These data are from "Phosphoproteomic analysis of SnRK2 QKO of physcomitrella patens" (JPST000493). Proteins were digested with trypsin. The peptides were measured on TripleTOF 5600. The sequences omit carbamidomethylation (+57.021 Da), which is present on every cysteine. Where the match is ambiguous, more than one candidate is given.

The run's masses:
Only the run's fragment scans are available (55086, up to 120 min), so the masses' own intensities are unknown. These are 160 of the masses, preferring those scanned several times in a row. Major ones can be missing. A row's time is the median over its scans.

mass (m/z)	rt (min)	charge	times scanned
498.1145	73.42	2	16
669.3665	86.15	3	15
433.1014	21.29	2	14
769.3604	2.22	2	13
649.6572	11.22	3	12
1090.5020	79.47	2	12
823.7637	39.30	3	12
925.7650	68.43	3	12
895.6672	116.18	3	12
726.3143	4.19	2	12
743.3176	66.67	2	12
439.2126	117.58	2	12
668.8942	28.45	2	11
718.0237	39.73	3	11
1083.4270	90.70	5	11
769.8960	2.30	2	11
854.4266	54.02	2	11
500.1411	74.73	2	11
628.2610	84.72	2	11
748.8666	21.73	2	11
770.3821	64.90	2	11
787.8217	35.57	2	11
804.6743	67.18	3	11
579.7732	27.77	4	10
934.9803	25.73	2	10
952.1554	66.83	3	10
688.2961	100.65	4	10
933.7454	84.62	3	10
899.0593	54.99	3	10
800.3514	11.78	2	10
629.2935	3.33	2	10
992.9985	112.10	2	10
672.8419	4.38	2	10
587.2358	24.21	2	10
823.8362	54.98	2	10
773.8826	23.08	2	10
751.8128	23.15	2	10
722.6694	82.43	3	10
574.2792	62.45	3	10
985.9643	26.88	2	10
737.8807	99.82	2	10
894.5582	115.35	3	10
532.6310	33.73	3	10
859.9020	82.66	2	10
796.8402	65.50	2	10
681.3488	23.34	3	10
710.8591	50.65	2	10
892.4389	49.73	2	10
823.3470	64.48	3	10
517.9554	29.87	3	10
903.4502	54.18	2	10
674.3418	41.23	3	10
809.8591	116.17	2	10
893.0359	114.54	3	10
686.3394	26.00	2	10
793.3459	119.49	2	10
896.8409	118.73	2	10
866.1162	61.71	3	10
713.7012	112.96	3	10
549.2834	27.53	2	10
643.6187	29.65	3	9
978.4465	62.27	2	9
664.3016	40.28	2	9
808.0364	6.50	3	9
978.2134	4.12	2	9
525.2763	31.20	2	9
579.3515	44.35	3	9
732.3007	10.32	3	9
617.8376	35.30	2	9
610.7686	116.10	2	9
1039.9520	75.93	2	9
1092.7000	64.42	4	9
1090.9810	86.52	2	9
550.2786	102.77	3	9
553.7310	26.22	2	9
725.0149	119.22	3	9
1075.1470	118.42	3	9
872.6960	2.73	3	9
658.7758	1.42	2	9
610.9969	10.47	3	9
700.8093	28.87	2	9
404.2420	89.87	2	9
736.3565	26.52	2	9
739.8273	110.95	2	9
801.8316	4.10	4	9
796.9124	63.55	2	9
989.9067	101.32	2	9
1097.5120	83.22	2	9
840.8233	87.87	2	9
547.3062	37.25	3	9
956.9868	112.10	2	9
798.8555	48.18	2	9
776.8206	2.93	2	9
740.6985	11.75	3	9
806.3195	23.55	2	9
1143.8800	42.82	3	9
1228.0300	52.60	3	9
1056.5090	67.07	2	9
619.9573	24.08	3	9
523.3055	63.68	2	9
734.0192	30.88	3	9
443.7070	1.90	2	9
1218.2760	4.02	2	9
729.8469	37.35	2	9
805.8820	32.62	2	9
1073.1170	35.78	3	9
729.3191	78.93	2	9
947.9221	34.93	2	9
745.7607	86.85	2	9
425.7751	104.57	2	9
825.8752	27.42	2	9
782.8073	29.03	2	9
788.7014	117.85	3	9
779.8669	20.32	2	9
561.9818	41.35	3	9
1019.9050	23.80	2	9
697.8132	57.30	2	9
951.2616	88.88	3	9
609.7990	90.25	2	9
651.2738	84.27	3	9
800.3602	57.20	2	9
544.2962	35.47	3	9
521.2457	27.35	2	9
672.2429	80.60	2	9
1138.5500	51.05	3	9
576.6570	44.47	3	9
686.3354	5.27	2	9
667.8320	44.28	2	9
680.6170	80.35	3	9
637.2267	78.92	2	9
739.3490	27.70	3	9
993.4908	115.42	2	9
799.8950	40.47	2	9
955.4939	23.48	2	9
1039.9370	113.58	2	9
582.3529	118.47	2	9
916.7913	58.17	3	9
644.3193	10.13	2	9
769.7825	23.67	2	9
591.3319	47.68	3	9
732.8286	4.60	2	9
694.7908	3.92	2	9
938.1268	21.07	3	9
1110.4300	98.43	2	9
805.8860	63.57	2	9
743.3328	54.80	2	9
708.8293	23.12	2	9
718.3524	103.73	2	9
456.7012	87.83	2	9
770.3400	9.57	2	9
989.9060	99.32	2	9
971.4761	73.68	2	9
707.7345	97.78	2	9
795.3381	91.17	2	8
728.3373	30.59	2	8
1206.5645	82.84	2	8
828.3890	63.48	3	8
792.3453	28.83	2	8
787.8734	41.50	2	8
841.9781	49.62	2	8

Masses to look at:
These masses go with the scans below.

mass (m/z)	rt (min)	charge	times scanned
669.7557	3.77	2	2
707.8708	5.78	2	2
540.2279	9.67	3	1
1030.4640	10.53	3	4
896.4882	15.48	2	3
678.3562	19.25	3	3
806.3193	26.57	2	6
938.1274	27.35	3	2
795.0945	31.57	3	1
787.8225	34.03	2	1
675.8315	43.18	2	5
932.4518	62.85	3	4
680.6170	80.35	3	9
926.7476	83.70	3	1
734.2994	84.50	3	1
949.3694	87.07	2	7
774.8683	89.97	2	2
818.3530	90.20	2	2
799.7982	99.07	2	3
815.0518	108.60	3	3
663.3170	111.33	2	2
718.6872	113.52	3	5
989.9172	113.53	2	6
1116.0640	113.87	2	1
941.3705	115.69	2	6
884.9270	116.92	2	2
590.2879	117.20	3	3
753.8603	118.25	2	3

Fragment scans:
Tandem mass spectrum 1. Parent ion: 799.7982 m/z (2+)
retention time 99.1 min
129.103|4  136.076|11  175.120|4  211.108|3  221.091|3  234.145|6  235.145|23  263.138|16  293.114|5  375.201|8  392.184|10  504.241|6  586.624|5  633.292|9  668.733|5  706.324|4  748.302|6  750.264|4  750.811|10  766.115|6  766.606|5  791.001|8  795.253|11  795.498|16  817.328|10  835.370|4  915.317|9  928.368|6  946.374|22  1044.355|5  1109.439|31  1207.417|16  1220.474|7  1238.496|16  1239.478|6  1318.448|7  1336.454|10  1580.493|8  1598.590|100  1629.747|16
Sequence: VYEYES[Phospho]DEEAER
Match confidence: 99%
Annotated peaks: 175.12 -> y1 | 375.20 -> y3 | 504.24 -> y4 | 633.29 -> y5 | 748.30 -> y6 | 915.32 -> y7 | 1044.36 -> y8 | 1207.42 -> y9 | 1336.45 -> y10 | 668.73 -> y10++ | 750.26 -> y11++ | 263.14 -> b2 | 392.18 -> b3 | 817.33 -> y7-H3PO4 | 946.37 -> y8-H3PO4 | 1109.44 -> y9-H3PO4 | 1238.50 -> y10-H3PO4 | 1318.45 -> y10-H2O | 235.15 -> a2 | 750.81 -> parent-H3PO4++ | 1598.59 -> parent | 293.11 -> int. YE | 136.08 -> Imm-Y

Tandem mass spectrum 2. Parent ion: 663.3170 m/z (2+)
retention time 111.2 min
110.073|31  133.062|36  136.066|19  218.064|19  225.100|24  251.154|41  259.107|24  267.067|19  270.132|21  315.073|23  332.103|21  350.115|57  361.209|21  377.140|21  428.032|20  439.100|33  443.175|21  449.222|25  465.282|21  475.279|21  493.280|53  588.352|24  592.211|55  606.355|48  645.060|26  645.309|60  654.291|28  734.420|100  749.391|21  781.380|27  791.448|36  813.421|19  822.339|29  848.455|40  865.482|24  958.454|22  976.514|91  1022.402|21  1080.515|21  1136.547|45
Sequence: EILHIQGGQCGN
Match confidence: 99%
Annotated peaks: 133.06 -> y1 | 350.12 -> y3 | 592.21 -> y6 | 493.28 -> b4 | 606.36 -> b5 | 734.42 -> b6 | 791.45 -> b7 | 848.46 -> b8 | 976.51 -> b9 | 1136.55 -> b10 | 332.10 -> y3-H2O | 588.35 -> b5-H2O | 465.28 -> a4 | 110.07 -> Imm-H

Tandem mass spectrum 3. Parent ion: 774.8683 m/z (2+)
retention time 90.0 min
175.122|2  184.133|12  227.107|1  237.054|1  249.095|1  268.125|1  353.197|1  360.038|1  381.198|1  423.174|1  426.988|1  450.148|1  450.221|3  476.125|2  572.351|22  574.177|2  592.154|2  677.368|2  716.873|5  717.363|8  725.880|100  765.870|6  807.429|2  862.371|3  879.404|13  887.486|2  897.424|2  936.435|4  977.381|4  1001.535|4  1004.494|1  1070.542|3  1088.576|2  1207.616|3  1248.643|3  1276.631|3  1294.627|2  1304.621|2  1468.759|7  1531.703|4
Sequence: RSHS[Phospho]NISDGIQVR
Match confidence: 95%
Annotated peaks: 572.35 -> y5 | 887.49 -> y8 | 1001.54 -> y9 | 381.20 -> b3 | 977.38 -> b8 | 1207.62 -> y11-H3PO4 | 450.22 -> b4-H3PO4 | 879.40 -> b8-H3PO4 | 1276.63 -> b12-H3PO4 | 725.88 -> parent-H3PO4++

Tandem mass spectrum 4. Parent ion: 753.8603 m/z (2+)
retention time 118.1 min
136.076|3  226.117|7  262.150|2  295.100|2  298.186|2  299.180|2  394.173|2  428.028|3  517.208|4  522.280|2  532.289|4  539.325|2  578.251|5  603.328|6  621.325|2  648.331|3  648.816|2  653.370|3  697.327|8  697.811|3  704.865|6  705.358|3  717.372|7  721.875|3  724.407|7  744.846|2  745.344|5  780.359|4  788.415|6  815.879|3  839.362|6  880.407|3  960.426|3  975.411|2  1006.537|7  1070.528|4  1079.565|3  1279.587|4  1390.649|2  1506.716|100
Sequence: IPQNS[Phospho]VANAPM[Oxidation]IR
Match confidence: 99%
Annotated peaks: 532.29 -> y4 | 603.33 -> y5 | 717.37 -> y6 | 788.42 -> y7 | 697.33 -> y12++ | 975.41 -> b9 | 653.37 -> y6-CH4SO | 724.41 -> y7-CH4SO | 1070.53 -> y10-H3PO4 | 648.33 -> y12-H3PO4++ | 621.33 -> b6-H3PO4 | 704.87 -> parent-H3PO4++ | 744.85 -> parent-H2O++ | 745.34 -> parent-NH3++ | 1506.72 -> parent

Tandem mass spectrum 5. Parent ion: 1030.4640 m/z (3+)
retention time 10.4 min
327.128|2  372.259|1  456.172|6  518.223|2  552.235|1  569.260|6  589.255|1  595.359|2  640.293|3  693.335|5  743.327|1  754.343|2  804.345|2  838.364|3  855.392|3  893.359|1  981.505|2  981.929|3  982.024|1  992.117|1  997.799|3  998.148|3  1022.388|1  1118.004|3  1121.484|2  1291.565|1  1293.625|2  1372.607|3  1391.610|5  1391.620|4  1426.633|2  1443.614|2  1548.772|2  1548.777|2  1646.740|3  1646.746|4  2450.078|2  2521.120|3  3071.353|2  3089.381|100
Sequence: PDNEIANTPYQEAPSAPETNQEPGS[Phospho]PKK
Match confidence: 90%
Annotated peaks: 372.26 -> y3 | 693.34 -> y6 | 1391.62 -> y12 | 1646.74 -> y15 | 1118.00 -> y20++ | 2450.08 -> y22 | 2521.12 -> y23 | 327.13 -> b3 | 456.17 -> b4 | 569.26 -> b5 | 640.29 -> b6 | 754.34 -> b7 | 855.39 -> b8 | 1372.61 -> b12 | 1443.61 -> b13 | 595.36 -> y6-H3PO4 | 1293.63 -> y12-H3PO4 | 1548.77 -> y15-H3PO4 | 552.24 -> b5-NH3 | 838.36 -> b8-NH3 | 1426.63 -> b13-NH3 | 997.80 -> parent-H3PO4+++ | 3089.38 -> parent | 518.22 -> int. PYQE

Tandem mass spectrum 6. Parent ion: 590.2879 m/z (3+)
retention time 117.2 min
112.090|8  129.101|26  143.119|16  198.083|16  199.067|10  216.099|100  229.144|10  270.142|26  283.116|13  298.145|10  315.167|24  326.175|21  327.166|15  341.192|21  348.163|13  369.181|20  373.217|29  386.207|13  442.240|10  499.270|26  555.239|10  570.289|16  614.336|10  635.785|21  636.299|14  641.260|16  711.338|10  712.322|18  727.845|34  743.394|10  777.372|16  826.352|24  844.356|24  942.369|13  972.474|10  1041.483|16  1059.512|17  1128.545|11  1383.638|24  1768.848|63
Sequence: TNVALLSKDDATS[Phospho]PTR
Match confidence: 95%
Annotated peaks: 373.22 -> y3 | 641.26 -> y5 | 942.37 -> y8 | 635.79 -> y11++ | 1383.64 -> y12 | 727.85 -> y13++ | 777.37 -> y14++ | 216.10 -> b2 | 315.17 -> b3 | 386.21 -> b4 | 442.24 -> y4-H3PO4 | 614.34 -> y6-H3PO4 | 972.47 -> y9-H3PO4 | 1059.51 -> y10-H3PO4 | 298.15 -> b3-NH3 | 369.18 -> b4-NH3 | 1768.85 -> parent

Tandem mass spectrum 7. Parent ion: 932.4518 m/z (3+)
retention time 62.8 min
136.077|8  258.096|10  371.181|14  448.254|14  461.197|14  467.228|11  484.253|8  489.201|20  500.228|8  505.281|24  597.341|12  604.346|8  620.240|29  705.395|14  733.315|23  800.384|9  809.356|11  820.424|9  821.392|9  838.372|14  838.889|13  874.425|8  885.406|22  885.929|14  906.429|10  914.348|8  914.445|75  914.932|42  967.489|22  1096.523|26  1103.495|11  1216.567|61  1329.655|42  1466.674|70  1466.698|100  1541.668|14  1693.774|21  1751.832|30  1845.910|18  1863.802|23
Sequence: [Gln->pyro-Glu]-QVDYMIQQNLIPCIEFDTVGSVSR
Match confidence: 99%
Annotated peaks: 448.25 -> y4 | 505.28 -> y5 | 604.35 -> y6 | 705.40 -> y7 | 820.42 -> y8 | 967.49 -> y9 | 484.25 -> y9++ | 1096.52 -> y10 | 1466.70 -> y13 | 489.20 -> b4 | 620.24 -> b5 | 733.32 -> b6 | 1103.50 -> b9 | 1216.57 -> b10 | 1329.66 -> b11 | 136.08 -> Imm-Y

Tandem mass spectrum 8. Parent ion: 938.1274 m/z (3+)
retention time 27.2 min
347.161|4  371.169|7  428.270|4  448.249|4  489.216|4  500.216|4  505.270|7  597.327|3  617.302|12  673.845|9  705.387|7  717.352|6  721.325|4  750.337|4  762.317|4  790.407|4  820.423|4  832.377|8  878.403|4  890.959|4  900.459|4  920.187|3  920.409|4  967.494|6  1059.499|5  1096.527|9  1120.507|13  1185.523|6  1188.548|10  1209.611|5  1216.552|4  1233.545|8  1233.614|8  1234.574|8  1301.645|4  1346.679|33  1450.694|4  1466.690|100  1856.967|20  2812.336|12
Sequence: QVDFM[Oxidation]IQQNLIPCIEFDTVGSVSR
Match confidence: 90%
Annotated peaks: 448.25 -> y4 | 505.27 -> y5 | 705.39 -> y7 | 820.42 -> y8 | 967.49 -> y9 | 1096.53 -> y10 | 1209.61 -> y11 | 1466.69 -> y13 | 790.41 -> y14++ | 750.34 -> b6 | 878.40 -> b7 | 1120.51 -> b9 | 1233.61 -> b10 | 1346.68 -> b11 | 1216.55 -> b10-NH3 | 371.17 -> int. QQN | 500.22 -> int. PCIE | 762.32 -> int. PCIEFD

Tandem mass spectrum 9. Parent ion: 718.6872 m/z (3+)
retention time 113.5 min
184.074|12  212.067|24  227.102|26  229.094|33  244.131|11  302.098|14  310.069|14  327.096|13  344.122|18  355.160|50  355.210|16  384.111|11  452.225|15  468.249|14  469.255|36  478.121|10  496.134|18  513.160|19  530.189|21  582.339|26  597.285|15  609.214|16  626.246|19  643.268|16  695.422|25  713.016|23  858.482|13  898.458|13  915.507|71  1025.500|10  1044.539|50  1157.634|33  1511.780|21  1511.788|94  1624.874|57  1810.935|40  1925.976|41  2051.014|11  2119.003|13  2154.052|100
Sequence: NNDGELPEQLEGYLINHAK
Match confidence: 99%
Annotated peaks: 355.21 -> y3 | 469.26 -> y4 | 582.34 -> y5 | 695.42 -> y6 | 858.48 -> y7 | 915.51 -> y8 | 1044.54 -> y9 | 1157.63 -> y10 | 1511.79 -> y13 | 1624.87 -> y14 | 1810.94 -> y16 | 1925.98 -> y17 | 229.09 -> b2 | 344.12 -> b3 | 530.19 -> b5 | 643.27 -> b6 | 452.23 -> y4-NH3 | 212.07 -> b2-NH3 | 327.10 -> b3-NH3 | 384.11 -> b4-NH3 | 513.16 -> b5-NH3 | 626.25 -> b6-NH3 | 713.02 -> parent-NH3+++ | 2154.05 -> parent | 227.10 -> int. PE | 302.10 -> int. DGE | 355.16 -> int. PEQ | 468.25 -> int. LPEQ | 597.29 -> int. PEQLE

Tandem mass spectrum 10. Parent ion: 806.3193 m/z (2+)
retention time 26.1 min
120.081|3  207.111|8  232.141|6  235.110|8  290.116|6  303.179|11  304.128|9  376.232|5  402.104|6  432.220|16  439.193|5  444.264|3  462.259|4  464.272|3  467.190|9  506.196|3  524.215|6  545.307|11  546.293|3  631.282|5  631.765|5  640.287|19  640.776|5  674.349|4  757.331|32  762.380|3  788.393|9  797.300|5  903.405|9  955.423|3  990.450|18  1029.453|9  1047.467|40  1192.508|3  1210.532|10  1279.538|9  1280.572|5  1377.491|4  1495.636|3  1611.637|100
Sequence: SFS[Phospho]YGSDNELEAGR
Match confidence: 98%
Annotated peaks: 232.14 -> y2 | 303.18 -> y3 | 432.22 -> y4 | 545.31 -> y5 | 674.35 -> y6 | 788.39 -> y7 | 903.41 -> y8 | 990.45 -> y9 | 1047.47 -> y10 | 1210.53 -> y11 | 235.11 -> b2 | 402.10 -> b3 | 1029.45 -> y10-H2O | 1192.51 -> y11-H2O | 1279.54 -> y12-H3PO4 | 640.29 -> y12-H3PO4++ | 304.13 -> b3-H3PO4 | 467.19 -> b4-H3PO4 | 524.22 -> b5-H3PO4 | 207.11 -> a2 | 757.33 -> parent-H3PO4++ | 797.30 -> parent-H2O++ | 1611.64 -> parent | 120.08 -> Imm-F

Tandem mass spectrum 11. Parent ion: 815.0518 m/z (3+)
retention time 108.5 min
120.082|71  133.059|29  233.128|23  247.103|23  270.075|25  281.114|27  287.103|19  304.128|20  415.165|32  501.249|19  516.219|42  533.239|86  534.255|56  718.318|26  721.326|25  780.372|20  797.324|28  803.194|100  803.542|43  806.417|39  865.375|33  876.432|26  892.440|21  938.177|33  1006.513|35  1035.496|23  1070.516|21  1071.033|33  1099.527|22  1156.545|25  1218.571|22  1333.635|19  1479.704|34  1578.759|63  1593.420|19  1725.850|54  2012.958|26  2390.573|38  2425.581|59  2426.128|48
Sequence: SGPYGQIFRPDNFVFGQTGAGNN
Match confidence: 90%
Annotated peaks: 133.06 -> y1 | 247.10 -> y2 | 304.13 -> y3 | 533.24 -> y6 | 718.32 -> y8 | 865.38 -> y9 | 1006.51 -> b9 | 1218.57 -> b11 | 1479.70 -> b13 | 1578.76 -> b14 | 1725.85 -> b15 | 1070.52 -> b20++ | 287.10 -> y3-NH3 | 415.17 -> y5-NH3 | 120.08 -> Imm-F

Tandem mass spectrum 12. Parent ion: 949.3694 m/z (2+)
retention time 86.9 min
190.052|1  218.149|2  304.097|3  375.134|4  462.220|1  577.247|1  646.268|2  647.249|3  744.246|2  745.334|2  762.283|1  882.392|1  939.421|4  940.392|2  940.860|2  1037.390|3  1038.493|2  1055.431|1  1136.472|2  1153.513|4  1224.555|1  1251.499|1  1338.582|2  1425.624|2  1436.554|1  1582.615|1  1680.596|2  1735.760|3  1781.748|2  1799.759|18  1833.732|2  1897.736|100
Sequence: [Acetyl]-M[Oxidation]NASNADVGHVS[Phospho]DEDAK
Match confidence: 99%
Annotated peaks: 218.15 -> y2 | 462.22 -> y4 | 577.25 -> y5 | 744.25 -> y6 | 1037.39 -> y9 | 1136.47 -> y10 | 1251.50 -> y11 | 1436.55 -> y13 | 190.05 -> b1 | 304.10 -> b2 | 375.13 -> b3 | 647.25 -> b6 | 762.28 -> b7 | 1055.43 -> b10 | 1680.60 -> b15 | 646.27 -> y6-H3PO4 | 745.33 -> y7-H3PO4 | 882.39 -> y8-H3PO4 | 939.42 -> y9-H3PO4 | 1038.49 -> y10-H3PO4 | 1153.51 -> y11-H3PO4 | 1224.56 -> y12-H3PO4 | 1338.58 -> y13-H3PO4 | 1425.62 -> y14-H3PO4 | 1582.62 -> b15-H3PO4 | 940.86 -> parent-NH3++ | 1897.74 -> parent

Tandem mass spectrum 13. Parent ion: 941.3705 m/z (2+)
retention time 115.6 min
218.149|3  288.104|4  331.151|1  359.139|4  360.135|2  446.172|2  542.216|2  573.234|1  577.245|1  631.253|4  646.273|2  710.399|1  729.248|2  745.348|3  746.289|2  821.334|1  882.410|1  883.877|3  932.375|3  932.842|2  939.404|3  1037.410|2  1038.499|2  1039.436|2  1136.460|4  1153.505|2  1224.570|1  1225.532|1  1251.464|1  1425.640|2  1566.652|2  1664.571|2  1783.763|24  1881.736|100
Compared with scan 12, this peptide measures about 16.00 Da lighter. The peaks in common include that scan's y2, y5, y9 and y10. Moved by the same mass: scan 12's b2 to 288.10, b3 to 359.14, b6 to 631.25, b7 to 746.29, b10 to 1039.44.
Sequence: [Acetyl]-MNASNADVGHVS[Phospho]DEDAK
Match confidence: 99%
Annotated peaks: 218.15 -> y2 | 577.25 -> y5 | 1037.41 -> y9 | 1136.46 -> y10 | 288.10 -> b2 | 359.14 -> b3 | 446.17 -> b4 | 631.25 -> b6 | 746.29 -> b7 | 1039.44 -> b10 | 1664.57 -> b15 | 646.27 -> y6-H3PO4 | 745.35 -> y7-H3PO4 | 882.41 -> y8-H3PO4 | 939.40 -> y9-H3PO4 | 1038.50 -> y10-H3PO4 | 1153.51 -> y11-H3PO4 | 1224.57 -> y12-H3PO4 | 1425.64 -> y14-H3PO4 | 729.25 -> b7-NH3 | 932.38 -> parent-H2O++ | 932.84 -> parent-NH3++ | 1881.74 -> parent

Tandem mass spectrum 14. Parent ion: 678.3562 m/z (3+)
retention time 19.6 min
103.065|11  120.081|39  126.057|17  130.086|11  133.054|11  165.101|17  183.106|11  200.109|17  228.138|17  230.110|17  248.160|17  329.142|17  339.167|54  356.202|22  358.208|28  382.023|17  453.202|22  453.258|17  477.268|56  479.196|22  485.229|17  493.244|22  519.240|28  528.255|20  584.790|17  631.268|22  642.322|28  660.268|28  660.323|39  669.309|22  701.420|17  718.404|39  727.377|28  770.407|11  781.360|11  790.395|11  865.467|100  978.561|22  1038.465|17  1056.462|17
Sequence: EINLQEAQEIFQLTQTK
Match confidence: 90%
Annotated peaks: 248.16 -> y2 | 477.27 -> y4 | 718.40 -> y6 | 865.47 -> y7 | 978.56 -> y8 | 727.38 -> b6 | 130.09 -> y1-NH3 | 358.21 -> y3-H2O | 339.17 -> b3-H2O | 781.36 -> b7-NH3 | 1038.47 -> b9-NH3 | 120.08 -> Imm-F

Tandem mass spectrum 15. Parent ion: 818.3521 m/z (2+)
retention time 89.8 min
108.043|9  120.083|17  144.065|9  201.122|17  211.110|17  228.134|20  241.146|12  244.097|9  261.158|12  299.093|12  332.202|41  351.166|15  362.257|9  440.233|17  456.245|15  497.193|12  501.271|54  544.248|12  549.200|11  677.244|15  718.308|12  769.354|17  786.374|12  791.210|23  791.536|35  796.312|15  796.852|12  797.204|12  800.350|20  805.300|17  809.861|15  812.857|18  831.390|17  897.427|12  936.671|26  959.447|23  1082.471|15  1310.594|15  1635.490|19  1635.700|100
Sequence: NLDIDM[Oxidation]IQQSYT[Phospho]V
Match confidence: 80%
Other contenders: NLDIDM[Oxidation]IQQS[Phospho]YTV (15%); NLDIDM[Oxidation]IQQSY[Phospho]TV (5%)
These differ only in where the modification sits.
Annotated peaks, assuming the first: 549.20 -> y4 | 228.13 -> b2 | 456.25 -> b4 | 718.31 -> b6 | 831.39 -> b7 | 959.45 -> b8 | 201.12 -> y2-H3PO4 | 1082.47 -> y9-H3PO4 | 1310.59 -> y11-H3PO4 | 211.11 -> b2-NH3 | 769.35 -> parent-H3PO4++ | 1635.70 -> parent

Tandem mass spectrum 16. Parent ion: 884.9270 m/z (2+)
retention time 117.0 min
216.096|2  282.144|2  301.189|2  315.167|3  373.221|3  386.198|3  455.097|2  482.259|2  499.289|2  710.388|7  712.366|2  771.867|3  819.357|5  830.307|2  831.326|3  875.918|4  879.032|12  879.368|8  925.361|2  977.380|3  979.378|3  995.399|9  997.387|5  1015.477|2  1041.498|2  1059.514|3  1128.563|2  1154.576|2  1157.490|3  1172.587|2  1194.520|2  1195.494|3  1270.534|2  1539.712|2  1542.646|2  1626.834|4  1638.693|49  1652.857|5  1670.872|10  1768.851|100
The same neutral mass as scan 6, in a different charge state and at about the same time. The peaks in common include that scan's b2, b3, b4 and y3.
Sequence: TNVALLSKDDATS[Phospho]PTR
Match confidence: 60%
Other contenders: TNVALLS[Phospho]KDDATSPTR (15%); TNVALLSKDDAT[Phospho]SPTR (10%)
These differ only in where the modification sits.
Annotated peaks, assuming the first: 373.22 -> y3 | 1157.49 -> y10 | 216.10 -> b2 | 315.17 -> b3 | 386.20 -> b4 | 499.29 -> b5 | 1059.51 -> y10-H3PO4 | 1172.59 -> y11-H3PO4 | 482.26 -> b5-NH3 | 875.92 -> parent-H2O++ | 1768.85 -> parent

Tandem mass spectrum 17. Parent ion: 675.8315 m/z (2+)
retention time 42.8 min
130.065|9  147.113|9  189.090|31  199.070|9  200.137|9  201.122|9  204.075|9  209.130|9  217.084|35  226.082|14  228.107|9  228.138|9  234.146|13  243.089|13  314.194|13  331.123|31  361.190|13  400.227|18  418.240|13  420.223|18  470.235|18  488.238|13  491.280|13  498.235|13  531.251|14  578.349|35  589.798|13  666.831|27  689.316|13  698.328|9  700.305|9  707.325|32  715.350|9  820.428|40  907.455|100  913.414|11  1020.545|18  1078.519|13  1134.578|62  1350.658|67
Sequence: SENLSLSEAWSK
Match confidence: 99%
Annotated peaks: 147.11 -> y1 | 234.15 -> y2 | 420.22 -> y3 | 707.33 -> y6 | 820.43 -> y7 | 907.46 -> y8 | 1020.55 -> y9 | 1134.58 -> y10 | 217.08 -> b2 | 331.12 -> b3 | 531.25 -> b5 | 689.32 -> y6-H2O | 199.07 -> b2-H2O | 913.41 -> b9-H2O | 189.09 -> a2 | 666.83 -> parent-H2O++ | 1350.66 -> parent | 201.12 -> int. LS

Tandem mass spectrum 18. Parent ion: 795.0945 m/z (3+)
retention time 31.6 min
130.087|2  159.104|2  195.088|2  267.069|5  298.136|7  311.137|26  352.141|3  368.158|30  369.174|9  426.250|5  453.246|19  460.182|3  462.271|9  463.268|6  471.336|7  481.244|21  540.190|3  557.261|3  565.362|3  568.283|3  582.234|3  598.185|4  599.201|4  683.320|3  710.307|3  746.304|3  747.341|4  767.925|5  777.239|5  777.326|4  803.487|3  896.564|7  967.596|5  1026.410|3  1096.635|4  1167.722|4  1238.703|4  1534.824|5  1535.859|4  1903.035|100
Sequence: [Gln->pyro-Glu]-QAQGIPEAAPAQAAEAPVSAAPVKK
Match confidence: 90%
Annotated peaks: 471.34 -> y4 | 896.56 -> y9 | 967.60 -> y10 | 1096.64 -> y11 | 1238.70 -> y13 | 767.93 -> y16++ | 1903.04 -> y20 | 311.14 -> b3 | 368.16 -> b4 | 481.24 -> b5 | 130.09 -> y1-NH3 | 453.25 -> a5

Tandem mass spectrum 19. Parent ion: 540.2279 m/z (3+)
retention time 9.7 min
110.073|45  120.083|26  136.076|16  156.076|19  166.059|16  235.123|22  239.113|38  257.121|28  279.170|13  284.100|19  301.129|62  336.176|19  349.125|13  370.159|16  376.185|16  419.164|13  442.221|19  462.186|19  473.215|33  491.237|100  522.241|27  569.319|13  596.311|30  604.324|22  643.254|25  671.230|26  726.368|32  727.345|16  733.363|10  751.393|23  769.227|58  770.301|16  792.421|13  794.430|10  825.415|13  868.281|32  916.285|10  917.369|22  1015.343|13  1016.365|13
Sequence: YHS[Phospho]DGEVFLPHTH
Match confidence: 99%
Annotated peaks: 156.08 -> y1 | 257.12 -> y2 | 491.24 -> y4 | 604.32 -> y5 | 751.39 -> y6 | 301.13 -> b2 | 769.23 -> b6 | 868.28 -> b7 | 1015.34 -> b8 | 239.11 -> y2-H2O | 671.23 -> b6-H3PO4 | 770.30 -> b7-H3PO4 | 917.37 -> b8-H3PO4 | 376.19 -> int. EVF | 110.07 -> Imm-H | 120.08 -> Imm-F | 136.08 -> Imm-Y

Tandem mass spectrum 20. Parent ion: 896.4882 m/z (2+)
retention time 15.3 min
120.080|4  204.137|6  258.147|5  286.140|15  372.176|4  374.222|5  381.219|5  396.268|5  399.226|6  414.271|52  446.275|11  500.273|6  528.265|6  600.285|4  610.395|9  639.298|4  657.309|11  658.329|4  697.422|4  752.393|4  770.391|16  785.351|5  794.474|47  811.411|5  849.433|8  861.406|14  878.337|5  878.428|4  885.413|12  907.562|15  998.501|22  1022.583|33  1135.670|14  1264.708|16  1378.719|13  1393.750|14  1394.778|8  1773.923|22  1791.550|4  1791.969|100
Sequence: DGLLEEIDLPSPVPLGK
Match confidence: 99%
Annotated peaks: 204.14 -> y2 | 414.27 -> y4 | 610.40 -> y6 | 697.42 -> y7 | 794.47 -> y8 | 907.56 -> y9 | 1022.58 -> y10 | 1135.67 -> y11 | 1264.71 -> y12 | 1393.75 -> y13 | 286.14 -> b3 | 399.23 -> b4 | 528.27 -> b5 | 657.31 -> b6 | 770.39 -> b7 | 885.41 -> b8 | 998.50 -> b9 | 1378.72 -> b13 | 381.22 -> b4-H2O | 639.30 -> b6-H2O | 752.39 -> b7-H2O | 258.15 -> a3 | 500.27 -> a5 | 1791.97 -> parent | 372.18 -> int. LEE

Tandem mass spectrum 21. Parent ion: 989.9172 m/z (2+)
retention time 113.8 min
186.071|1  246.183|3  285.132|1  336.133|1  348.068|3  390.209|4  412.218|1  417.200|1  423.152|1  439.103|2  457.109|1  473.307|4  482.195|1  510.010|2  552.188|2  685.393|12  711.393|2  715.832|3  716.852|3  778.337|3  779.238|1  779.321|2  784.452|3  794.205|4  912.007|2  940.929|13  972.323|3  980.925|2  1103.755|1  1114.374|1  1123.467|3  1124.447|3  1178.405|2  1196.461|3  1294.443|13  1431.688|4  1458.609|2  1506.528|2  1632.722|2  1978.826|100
Sequence: HS[Phospho]ESEEDTEAVPDAGVVK
Match confidence: 45%
Other contenders: HSES[Phospho]EEDTEAVPDAGVVK (30%); HSESEEDT[Phospho]EAVPDAGVVK (10%)
These differ only in where the modification sits.
Annotated peaks, assuming the first: 246.18 -> y2 | 473.31 -> y5 | 685.39 -> y7 | 784.45 -> y8 | 779.24 -> b6 | 1294.44 -> b11 | 1506.53 -> b13 | 336.13 -> b3-H3PO4 | 1196.46 -> b11-H3PO4 | 940.93 -> parent-H3PO4++ | 980.93 -> parent-H2O++ | 1978.83 -> parent

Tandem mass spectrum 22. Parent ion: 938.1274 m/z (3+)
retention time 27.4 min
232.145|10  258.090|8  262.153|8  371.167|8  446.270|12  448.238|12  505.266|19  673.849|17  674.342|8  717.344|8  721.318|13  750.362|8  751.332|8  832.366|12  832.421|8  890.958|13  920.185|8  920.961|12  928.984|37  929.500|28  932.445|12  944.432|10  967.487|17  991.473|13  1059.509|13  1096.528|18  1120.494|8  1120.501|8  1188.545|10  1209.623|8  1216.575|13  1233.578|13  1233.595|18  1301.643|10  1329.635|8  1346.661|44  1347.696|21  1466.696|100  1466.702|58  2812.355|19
The same precursor as scan 8 and at about the same time. Shared peaks include that scan's b9, b10, b11, y5, y9, y10, y11 and y13.
Sequence: QVDFM[Oxidation]IQQNLIPCIEFDTVGSVSR
Match confidence: 85%
Annotated peaks: 262.15 -> y2 | 505.27 -> y5 | 967.49 -> y9 | 1096.53 -> y10 | 1209.62 -> y11 | 1466.70 -> y13 | 750.36 -> b6 | 1120.50 -> b9 | 1233.60 -> b10 | 1346.66 -> b11 | 1216.58 -> b10-NH3 | 1329.64 -> b11-NH3 | 932.45 -> parent-NH3+++ | 2812.36 -> parent | 258.09 -> int. PC | 371.17 -> int. QQN

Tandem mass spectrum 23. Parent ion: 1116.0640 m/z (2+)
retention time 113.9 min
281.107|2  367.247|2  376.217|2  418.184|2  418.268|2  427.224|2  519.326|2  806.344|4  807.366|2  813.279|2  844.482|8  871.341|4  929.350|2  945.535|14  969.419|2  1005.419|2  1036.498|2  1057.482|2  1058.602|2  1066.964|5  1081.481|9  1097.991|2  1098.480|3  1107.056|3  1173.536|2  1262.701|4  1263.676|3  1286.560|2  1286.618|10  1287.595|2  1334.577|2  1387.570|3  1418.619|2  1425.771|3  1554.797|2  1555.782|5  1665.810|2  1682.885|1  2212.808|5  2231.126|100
Sequence: ISYGGAQEYFGITPDITTLGK
Match confidence: 90%
Annotated peaks: 418.27 -> y4 | 519.33 -> y5 | 844.48 -> y8 | 945.54 -> y9 | 1058.60 -> y10 | 1262.70 -> y12 | 1425.77 -> y13 | 1554.80 -> y14 | 1682.89 -> y15 | 969.42 -> b9 | 1173.54 -> b11 | 1286.62 -> b12 | 1665.81 -> y15-NH3 | 1098.48 -> b10-H2O | 1107.06 -> parent-H2O++ | 2231.13 -> parent | 427.22 -> int. ITPD

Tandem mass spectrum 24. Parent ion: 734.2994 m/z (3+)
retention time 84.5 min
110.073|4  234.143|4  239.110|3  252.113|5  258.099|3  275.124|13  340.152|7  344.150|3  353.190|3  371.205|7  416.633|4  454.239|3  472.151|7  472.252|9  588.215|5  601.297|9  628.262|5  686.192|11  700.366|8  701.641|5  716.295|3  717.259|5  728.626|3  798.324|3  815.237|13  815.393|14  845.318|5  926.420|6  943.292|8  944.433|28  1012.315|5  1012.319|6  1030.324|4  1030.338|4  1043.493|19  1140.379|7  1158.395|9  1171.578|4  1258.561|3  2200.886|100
Sequence: HHT[Phospho]DDEQSQVEDVETHSK
Match confidence: 99%
Annotated peaks: 234.14 -> y2 | 371.21 -> y3 | 472.25 -> y4 | 601.30 -> y5 | 700.37 -> y6 | 815.39 -> y7 | 944.43 -> y8 | 1043.49 -> y9 | 1171.58 -> y10 | 275.12 -> b2 | 686.19 -> b5 | 815.24 -> b6 | 943.29 -> b7 | 472.15 -> b7++ | 1030.32 -> b8 | 1158.40 -> b9 | 353.19 -> y3-H2O | 454.24 -> y4-H2O | 926.42 -> y8-H2O | 588.22 -> b5-H3PO4 | 717.26 -> b6-H3PO4 | 845.32 -> b7-H3PO4 | 1012.32 -> b8-H2O | 1140.38 -> b9-H2O | 701.64 -> parent-H3PO4+++ | 728.63 -> parent-NH3+++ | 2200.89 -> parent | 110.07 -> Imm-H

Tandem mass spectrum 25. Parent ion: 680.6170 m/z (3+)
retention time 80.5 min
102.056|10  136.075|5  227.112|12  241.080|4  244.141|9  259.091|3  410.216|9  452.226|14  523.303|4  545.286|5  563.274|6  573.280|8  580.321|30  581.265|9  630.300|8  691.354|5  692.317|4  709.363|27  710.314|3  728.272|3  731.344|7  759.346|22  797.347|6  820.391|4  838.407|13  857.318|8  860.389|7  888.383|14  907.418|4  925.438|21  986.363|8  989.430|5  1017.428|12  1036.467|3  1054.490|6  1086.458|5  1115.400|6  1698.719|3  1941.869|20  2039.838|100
Sequence: SRPS[Phospho]YGEEESEEGGYRK
Match confidence: 99%
Annotated peaks: 523.30 -> y4 | 580.32 -> y5 | 709.36 -> y6 | 838.41 -> y7 | 925.44 -> y8 | 1054.49 -> y9 | 244.14 -> b2 | 728.27 -> b6 | 857.32 -> b7 | 986.36 -> b8 | 1115.40 -> b9 | 691.35 -> y6-H2O | 820.39 -> y7-H2O | 907.42 -> y8-H2O | 1036.47 -> y9-H2O | 1698.72 -> y15-H3PO4 | 227.11 -> b2-NH3 | 410.22 -> b4-H3PO4 | 573.28 -> b5-H3PO4 | 630.30 -> b6-H3PO4 | 759.35 -> b7-H3PO4 | 888.38 -> b8-H3PO4 | 1017.43 -> b9-H3PO4 | 2039.84 -> parent | 241.08 -> int. EE-H2O | 259.09 -> int. EE | 102.06 -> Imm-E | 136.08 -> Imm-Y

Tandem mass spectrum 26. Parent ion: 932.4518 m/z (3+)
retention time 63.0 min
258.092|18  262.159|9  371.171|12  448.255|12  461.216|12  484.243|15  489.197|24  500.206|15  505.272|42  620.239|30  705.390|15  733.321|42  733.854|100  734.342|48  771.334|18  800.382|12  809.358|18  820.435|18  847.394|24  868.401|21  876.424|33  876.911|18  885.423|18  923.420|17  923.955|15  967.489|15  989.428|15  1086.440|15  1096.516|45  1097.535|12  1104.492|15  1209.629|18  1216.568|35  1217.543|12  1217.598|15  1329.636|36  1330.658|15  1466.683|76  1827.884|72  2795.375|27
Same precursor as scan 7 and at about the same time. The peaks in common include that scan's b11, y4, y5, y7, y9, y9++, y10 and y13.
Sequence: [Gln->pyro-Glu]-QVDYMIQQNLIPCIEFDTVGSVSR
Match confidence: 99%
Annotated peaks: 448.26 -> y4 | 505.27 -> y5 | 705.39 -> y7 | 967.49 -> y9 | 484.24 -> y9++ | 1096.52 -> y10 | 1209.63 -> y11 | 1466.68 -> y13 | 733.85 -> y13++ | 489.20 -> b4 | 620.24 -> b5 | 733.32 -> b6 | 989.43 -> b8 | 1216.57 -> b10 | 1329.64 -> b11 | 1086.44 -> b9-NH3 | 258.09 -> int. PC

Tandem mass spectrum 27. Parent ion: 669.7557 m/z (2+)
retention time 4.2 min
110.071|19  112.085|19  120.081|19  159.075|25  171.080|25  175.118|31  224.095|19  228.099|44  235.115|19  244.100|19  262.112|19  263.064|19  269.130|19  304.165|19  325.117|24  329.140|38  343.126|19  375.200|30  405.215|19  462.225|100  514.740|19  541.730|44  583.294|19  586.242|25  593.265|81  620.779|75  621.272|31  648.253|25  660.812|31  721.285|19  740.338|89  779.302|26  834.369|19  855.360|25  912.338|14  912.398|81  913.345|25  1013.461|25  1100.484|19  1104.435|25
Sequence: SAS[Phospho]TGDFMSAER
Match confidence: 80%
Other contenders: SAST[Phospho]GDFMSAER (15%)
These differ only in where the modification sits.
Annotated peaks, assuming the first: 175.12 -> y1 | 304.17 -> y2 | 375.20 -> y3 | 462.23 -> y4 | 593.27 -> y5 | 740.34 -> y6 | 855.36 -> y7 | 912.40 -> y8 | 159.08 -> b2 | 541.73 -> y10-H3PO4++ | 228.10 -> b3-H3PO4 | 329.14 -> b4-H3PO4 | 648.25 -> b7-H3PO4 | 779.30 -> b8-H3PO4 | 620.78 -> parent-H3PO4++ | 112.09 -> Imm-R-NH3 | 120.08 -> Imm-F

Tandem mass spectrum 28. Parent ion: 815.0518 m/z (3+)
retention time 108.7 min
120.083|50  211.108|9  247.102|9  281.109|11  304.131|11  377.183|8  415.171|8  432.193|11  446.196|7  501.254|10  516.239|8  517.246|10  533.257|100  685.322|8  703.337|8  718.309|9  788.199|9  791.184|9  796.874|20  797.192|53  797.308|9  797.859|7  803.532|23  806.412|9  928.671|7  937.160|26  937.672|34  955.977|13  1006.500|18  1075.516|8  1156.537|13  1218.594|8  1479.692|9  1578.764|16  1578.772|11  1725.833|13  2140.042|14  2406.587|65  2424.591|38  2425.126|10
The same precursor as scan 11 and at about the same time. The peaks in common include that scan's b9, b11, b13, b14, b15, y2, y3 and y8.
Sequence: SGPYGQIFRPDNFVFGQTGAGNN
Match confidence: 90%
Annotated peaks: 247.10 -> y2 | 304.13 -> y3 | 718.31 -> y8 | 703.34 -> b7 | 1006.50 -> b9 | 1218.59 -> b11 | 1479.69 -> b13 | 1578.77 -> b14 | 1725.83 -> b15 | 955.98 -> b17++ | 2140.04 -> b20 | 685.32 -> b7-H2O | 120.08 -> Imm-F

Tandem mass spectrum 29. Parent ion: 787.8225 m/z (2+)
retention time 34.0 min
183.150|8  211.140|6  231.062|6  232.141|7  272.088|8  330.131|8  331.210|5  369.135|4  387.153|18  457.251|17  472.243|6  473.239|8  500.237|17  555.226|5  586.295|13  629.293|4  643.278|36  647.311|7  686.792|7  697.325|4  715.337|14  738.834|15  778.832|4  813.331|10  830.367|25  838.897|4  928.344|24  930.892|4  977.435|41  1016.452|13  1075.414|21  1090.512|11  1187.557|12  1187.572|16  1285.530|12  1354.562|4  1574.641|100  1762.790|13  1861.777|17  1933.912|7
Sequence: DSSPLFDEEGS[Phospho]VGR
Match confidence: 99%
Annotated peaks: 232.14 -> y2 | 331.21 -> y3 | 555.23 -> y5 | 928.34 -> y8 | 1075.41 -> y9 | 643.28 -> y11++ | 686.79 -> y12++ | 387.15 -> b4 | 500.24 -> b5 | 647.31 -> b6 | 457.25 -> y5-H3PO4 | 586.30 -> y6-H3PO4 | 715.34 -> y7-H3PO4 | 830.37 -> y8-H3PO4 | 977.44 -> y9-H3PO4 | 1090.51 -> y10-H3PO4 | 1187.57 -> y11-H3PO4 | 1354.56 -> y12-H2O | 272.09 -> b3-H2O | 629.29 -> b6-H2O | 472.24 -> a5 | 738.83 -> parent-H3PO4++ | 1574.64 -> parent | 473.24 -> int. PLFD

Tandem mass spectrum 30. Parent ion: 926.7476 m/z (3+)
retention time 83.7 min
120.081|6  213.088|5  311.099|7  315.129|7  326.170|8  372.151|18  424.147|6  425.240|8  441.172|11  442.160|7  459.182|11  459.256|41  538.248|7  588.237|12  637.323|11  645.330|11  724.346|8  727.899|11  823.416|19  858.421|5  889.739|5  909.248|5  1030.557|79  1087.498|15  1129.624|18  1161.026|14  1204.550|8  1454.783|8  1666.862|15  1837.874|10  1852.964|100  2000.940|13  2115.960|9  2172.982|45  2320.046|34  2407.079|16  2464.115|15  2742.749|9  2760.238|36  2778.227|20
Sequence: [Acetyl]-ASNGSFGDYTATNLDREEYWPSQK
Match confidence: 90%
Annotated peaks: 459.26 -> y4 | 645.33 -> y5 | 1837.87 -> y15 | 2000.94 -> y16 | 2115.96 -> y17 | 2172.98 -> y18 | 2320.05 -> y19 | 2407.08 -> y20 | 2464.12 -> y21 | 315.13 -> b3 | 372.15 -> b4 | 459.18 -> b5 | 441.17 -> b5-H2O | 442.16 -> b5-NH3 | 588.24 -> b6-H2O | 2778.23 -> parent | 120.08 -> Imm-F

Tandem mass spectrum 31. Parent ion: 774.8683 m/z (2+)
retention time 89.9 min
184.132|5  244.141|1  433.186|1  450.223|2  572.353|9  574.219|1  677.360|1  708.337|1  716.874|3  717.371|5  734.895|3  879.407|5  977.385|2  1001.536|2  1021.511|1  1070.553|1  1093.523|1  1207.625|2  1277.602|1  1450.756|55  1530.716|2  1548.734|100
Same precursor as scan 3 and at about the same time. Shared peaks include scan 3's b8, y5 and y9.
Sequence: RSHS[Phospho]NISDGIQVR
Match confidence: 90%
Annotated peaks: 572.35 -> y5 | 1001.54 -> y9 | 244.14 -> b2 | 977.39 -> b8 | 1070.55 -> y10-H3PO4 | 1207.63 -> y11-H3PO4 | 450.22 -> b4-H3PO4 | 677.36 -> b6-H3PO4 | 879.41 -> b8-H3PO4 | 1548.73 -> parent

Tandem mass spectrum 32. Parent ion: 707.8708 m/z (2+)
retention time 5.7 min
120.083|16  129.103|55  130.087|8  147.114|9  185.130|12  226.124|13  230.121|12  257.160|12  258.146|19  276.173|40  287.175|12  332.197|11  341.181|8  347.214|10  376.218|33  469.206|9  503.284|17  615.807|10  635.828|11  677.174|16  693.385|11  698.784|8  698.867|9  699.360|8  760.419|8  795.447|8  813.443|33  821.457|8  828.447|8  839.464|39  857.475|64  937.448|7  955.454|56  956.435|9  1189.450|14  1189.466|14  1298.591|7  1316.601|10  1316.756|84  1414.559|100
Sequence: IAFKPTS[Phospho]TITQK
Match confidence: 50%
Other contenders: IAFKPTST[Phospho]ITQK (35%); IAFKPT[Phospho]STITQK (10%)
These differ only in where the modification sits.
Annotated peaks, assuming the first: 147.11 -> y1 | 376.22 -> y3 | 955.45 -> y8 | 615.81 -> y10++ | 185.13 -> b2 | 332.20 -> b3 | 129.10 -> y1-H2O | 130.09 -> y1-NH3 | 257.16 -> y2-H2O | 258.15 -> y2-NH3 | 760.42 -> y7-H3PO4 | 857.48 -> y8-H3PO4 | 937.45 -> y8-H2O | 828.45 -> b8-H3PO4 | 698.87 -> parent-H2O++ | 699.36 -> parent-NH3++ | 120.08 -> Imm-F

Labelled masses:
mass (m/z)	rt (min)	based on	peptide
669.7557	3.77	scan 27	SAS[Phospho]TGDFMSAER (site uncertain)
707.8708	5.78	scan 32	IAFKPTS[Phospho]TITQK (site uncertain)
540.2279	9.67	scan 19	YHS[Phospho]DGEVFLPHTH
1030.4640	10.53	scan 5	PDNEIANTPYQEAPSAPETNQEPGS[Phospho]PKK
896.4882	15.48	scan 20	DGLLEEIDLPSPVPLGK
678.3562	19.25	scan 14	EINLQEAQEIFQLTQTK
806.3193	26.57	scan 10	SFS[Phospho]YGSDNELEAGR
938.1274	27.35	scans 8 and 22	QVDFM[Oxidation]IQQNLIPCIEFDTVGSVSR
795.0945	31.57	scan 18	[Gln->pyro-Glu]-QAQGIPEAAPAQAAEAPVSAAPVKK
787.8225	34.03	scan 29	DSSPLFDEEGS[Phospho]VGR
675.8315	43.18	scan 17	SENLSLSEAWSK
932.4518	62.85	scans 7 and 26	[Gln->pyro-Glu]-QVDYMIQQNLIPCIEFDTVGSVSR
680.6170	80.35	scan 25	SRPS[Phospho]YGEEESEEGGYRK
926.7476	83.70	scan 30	[Acetyl]-ASNGSFGDYTATNLDREEYWPSQK
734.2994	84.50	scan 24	HHT[Phospho]DDEQSQVEDVETHSK
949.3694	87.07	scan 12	[Acetyl]-M[Oxidation]NASNADVGHVS[Phospho]DEDAK
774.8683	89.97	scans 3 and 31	RSHS[Phospho]NISDGIQVR
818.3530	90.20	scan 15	NLDIDM[Oxidation]IQQSYT[Phospho]V (site uncertain)
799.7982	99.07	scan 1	VYEYES[Phospho]DEEAER
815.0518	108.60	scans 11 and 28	SGPYGQIFRPDNFVFGQTGAGNN
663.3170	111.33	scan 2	EILHIQGGQCGN
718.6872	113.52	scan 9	NNDGELPEQLEGYLINHAK
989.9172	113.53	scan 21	HS[Phospho]ESEEDTEAVPDAGVVK (site uncertain)
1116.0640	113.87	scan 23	ISYGGAQEYFGITPDITTLGK
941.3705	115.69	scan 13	[Acetyl]-MNASNADVGHVS[Phospho]DEDAK
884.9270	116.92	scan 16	TNVALLSKDDATS[Phospho]PTR (site uncertain)
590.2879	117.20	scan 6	TNVALLSKDDATS[Phospho]PTR
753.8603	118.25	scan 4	IPQNS[Phospho]VANAPM[Oxidation]IR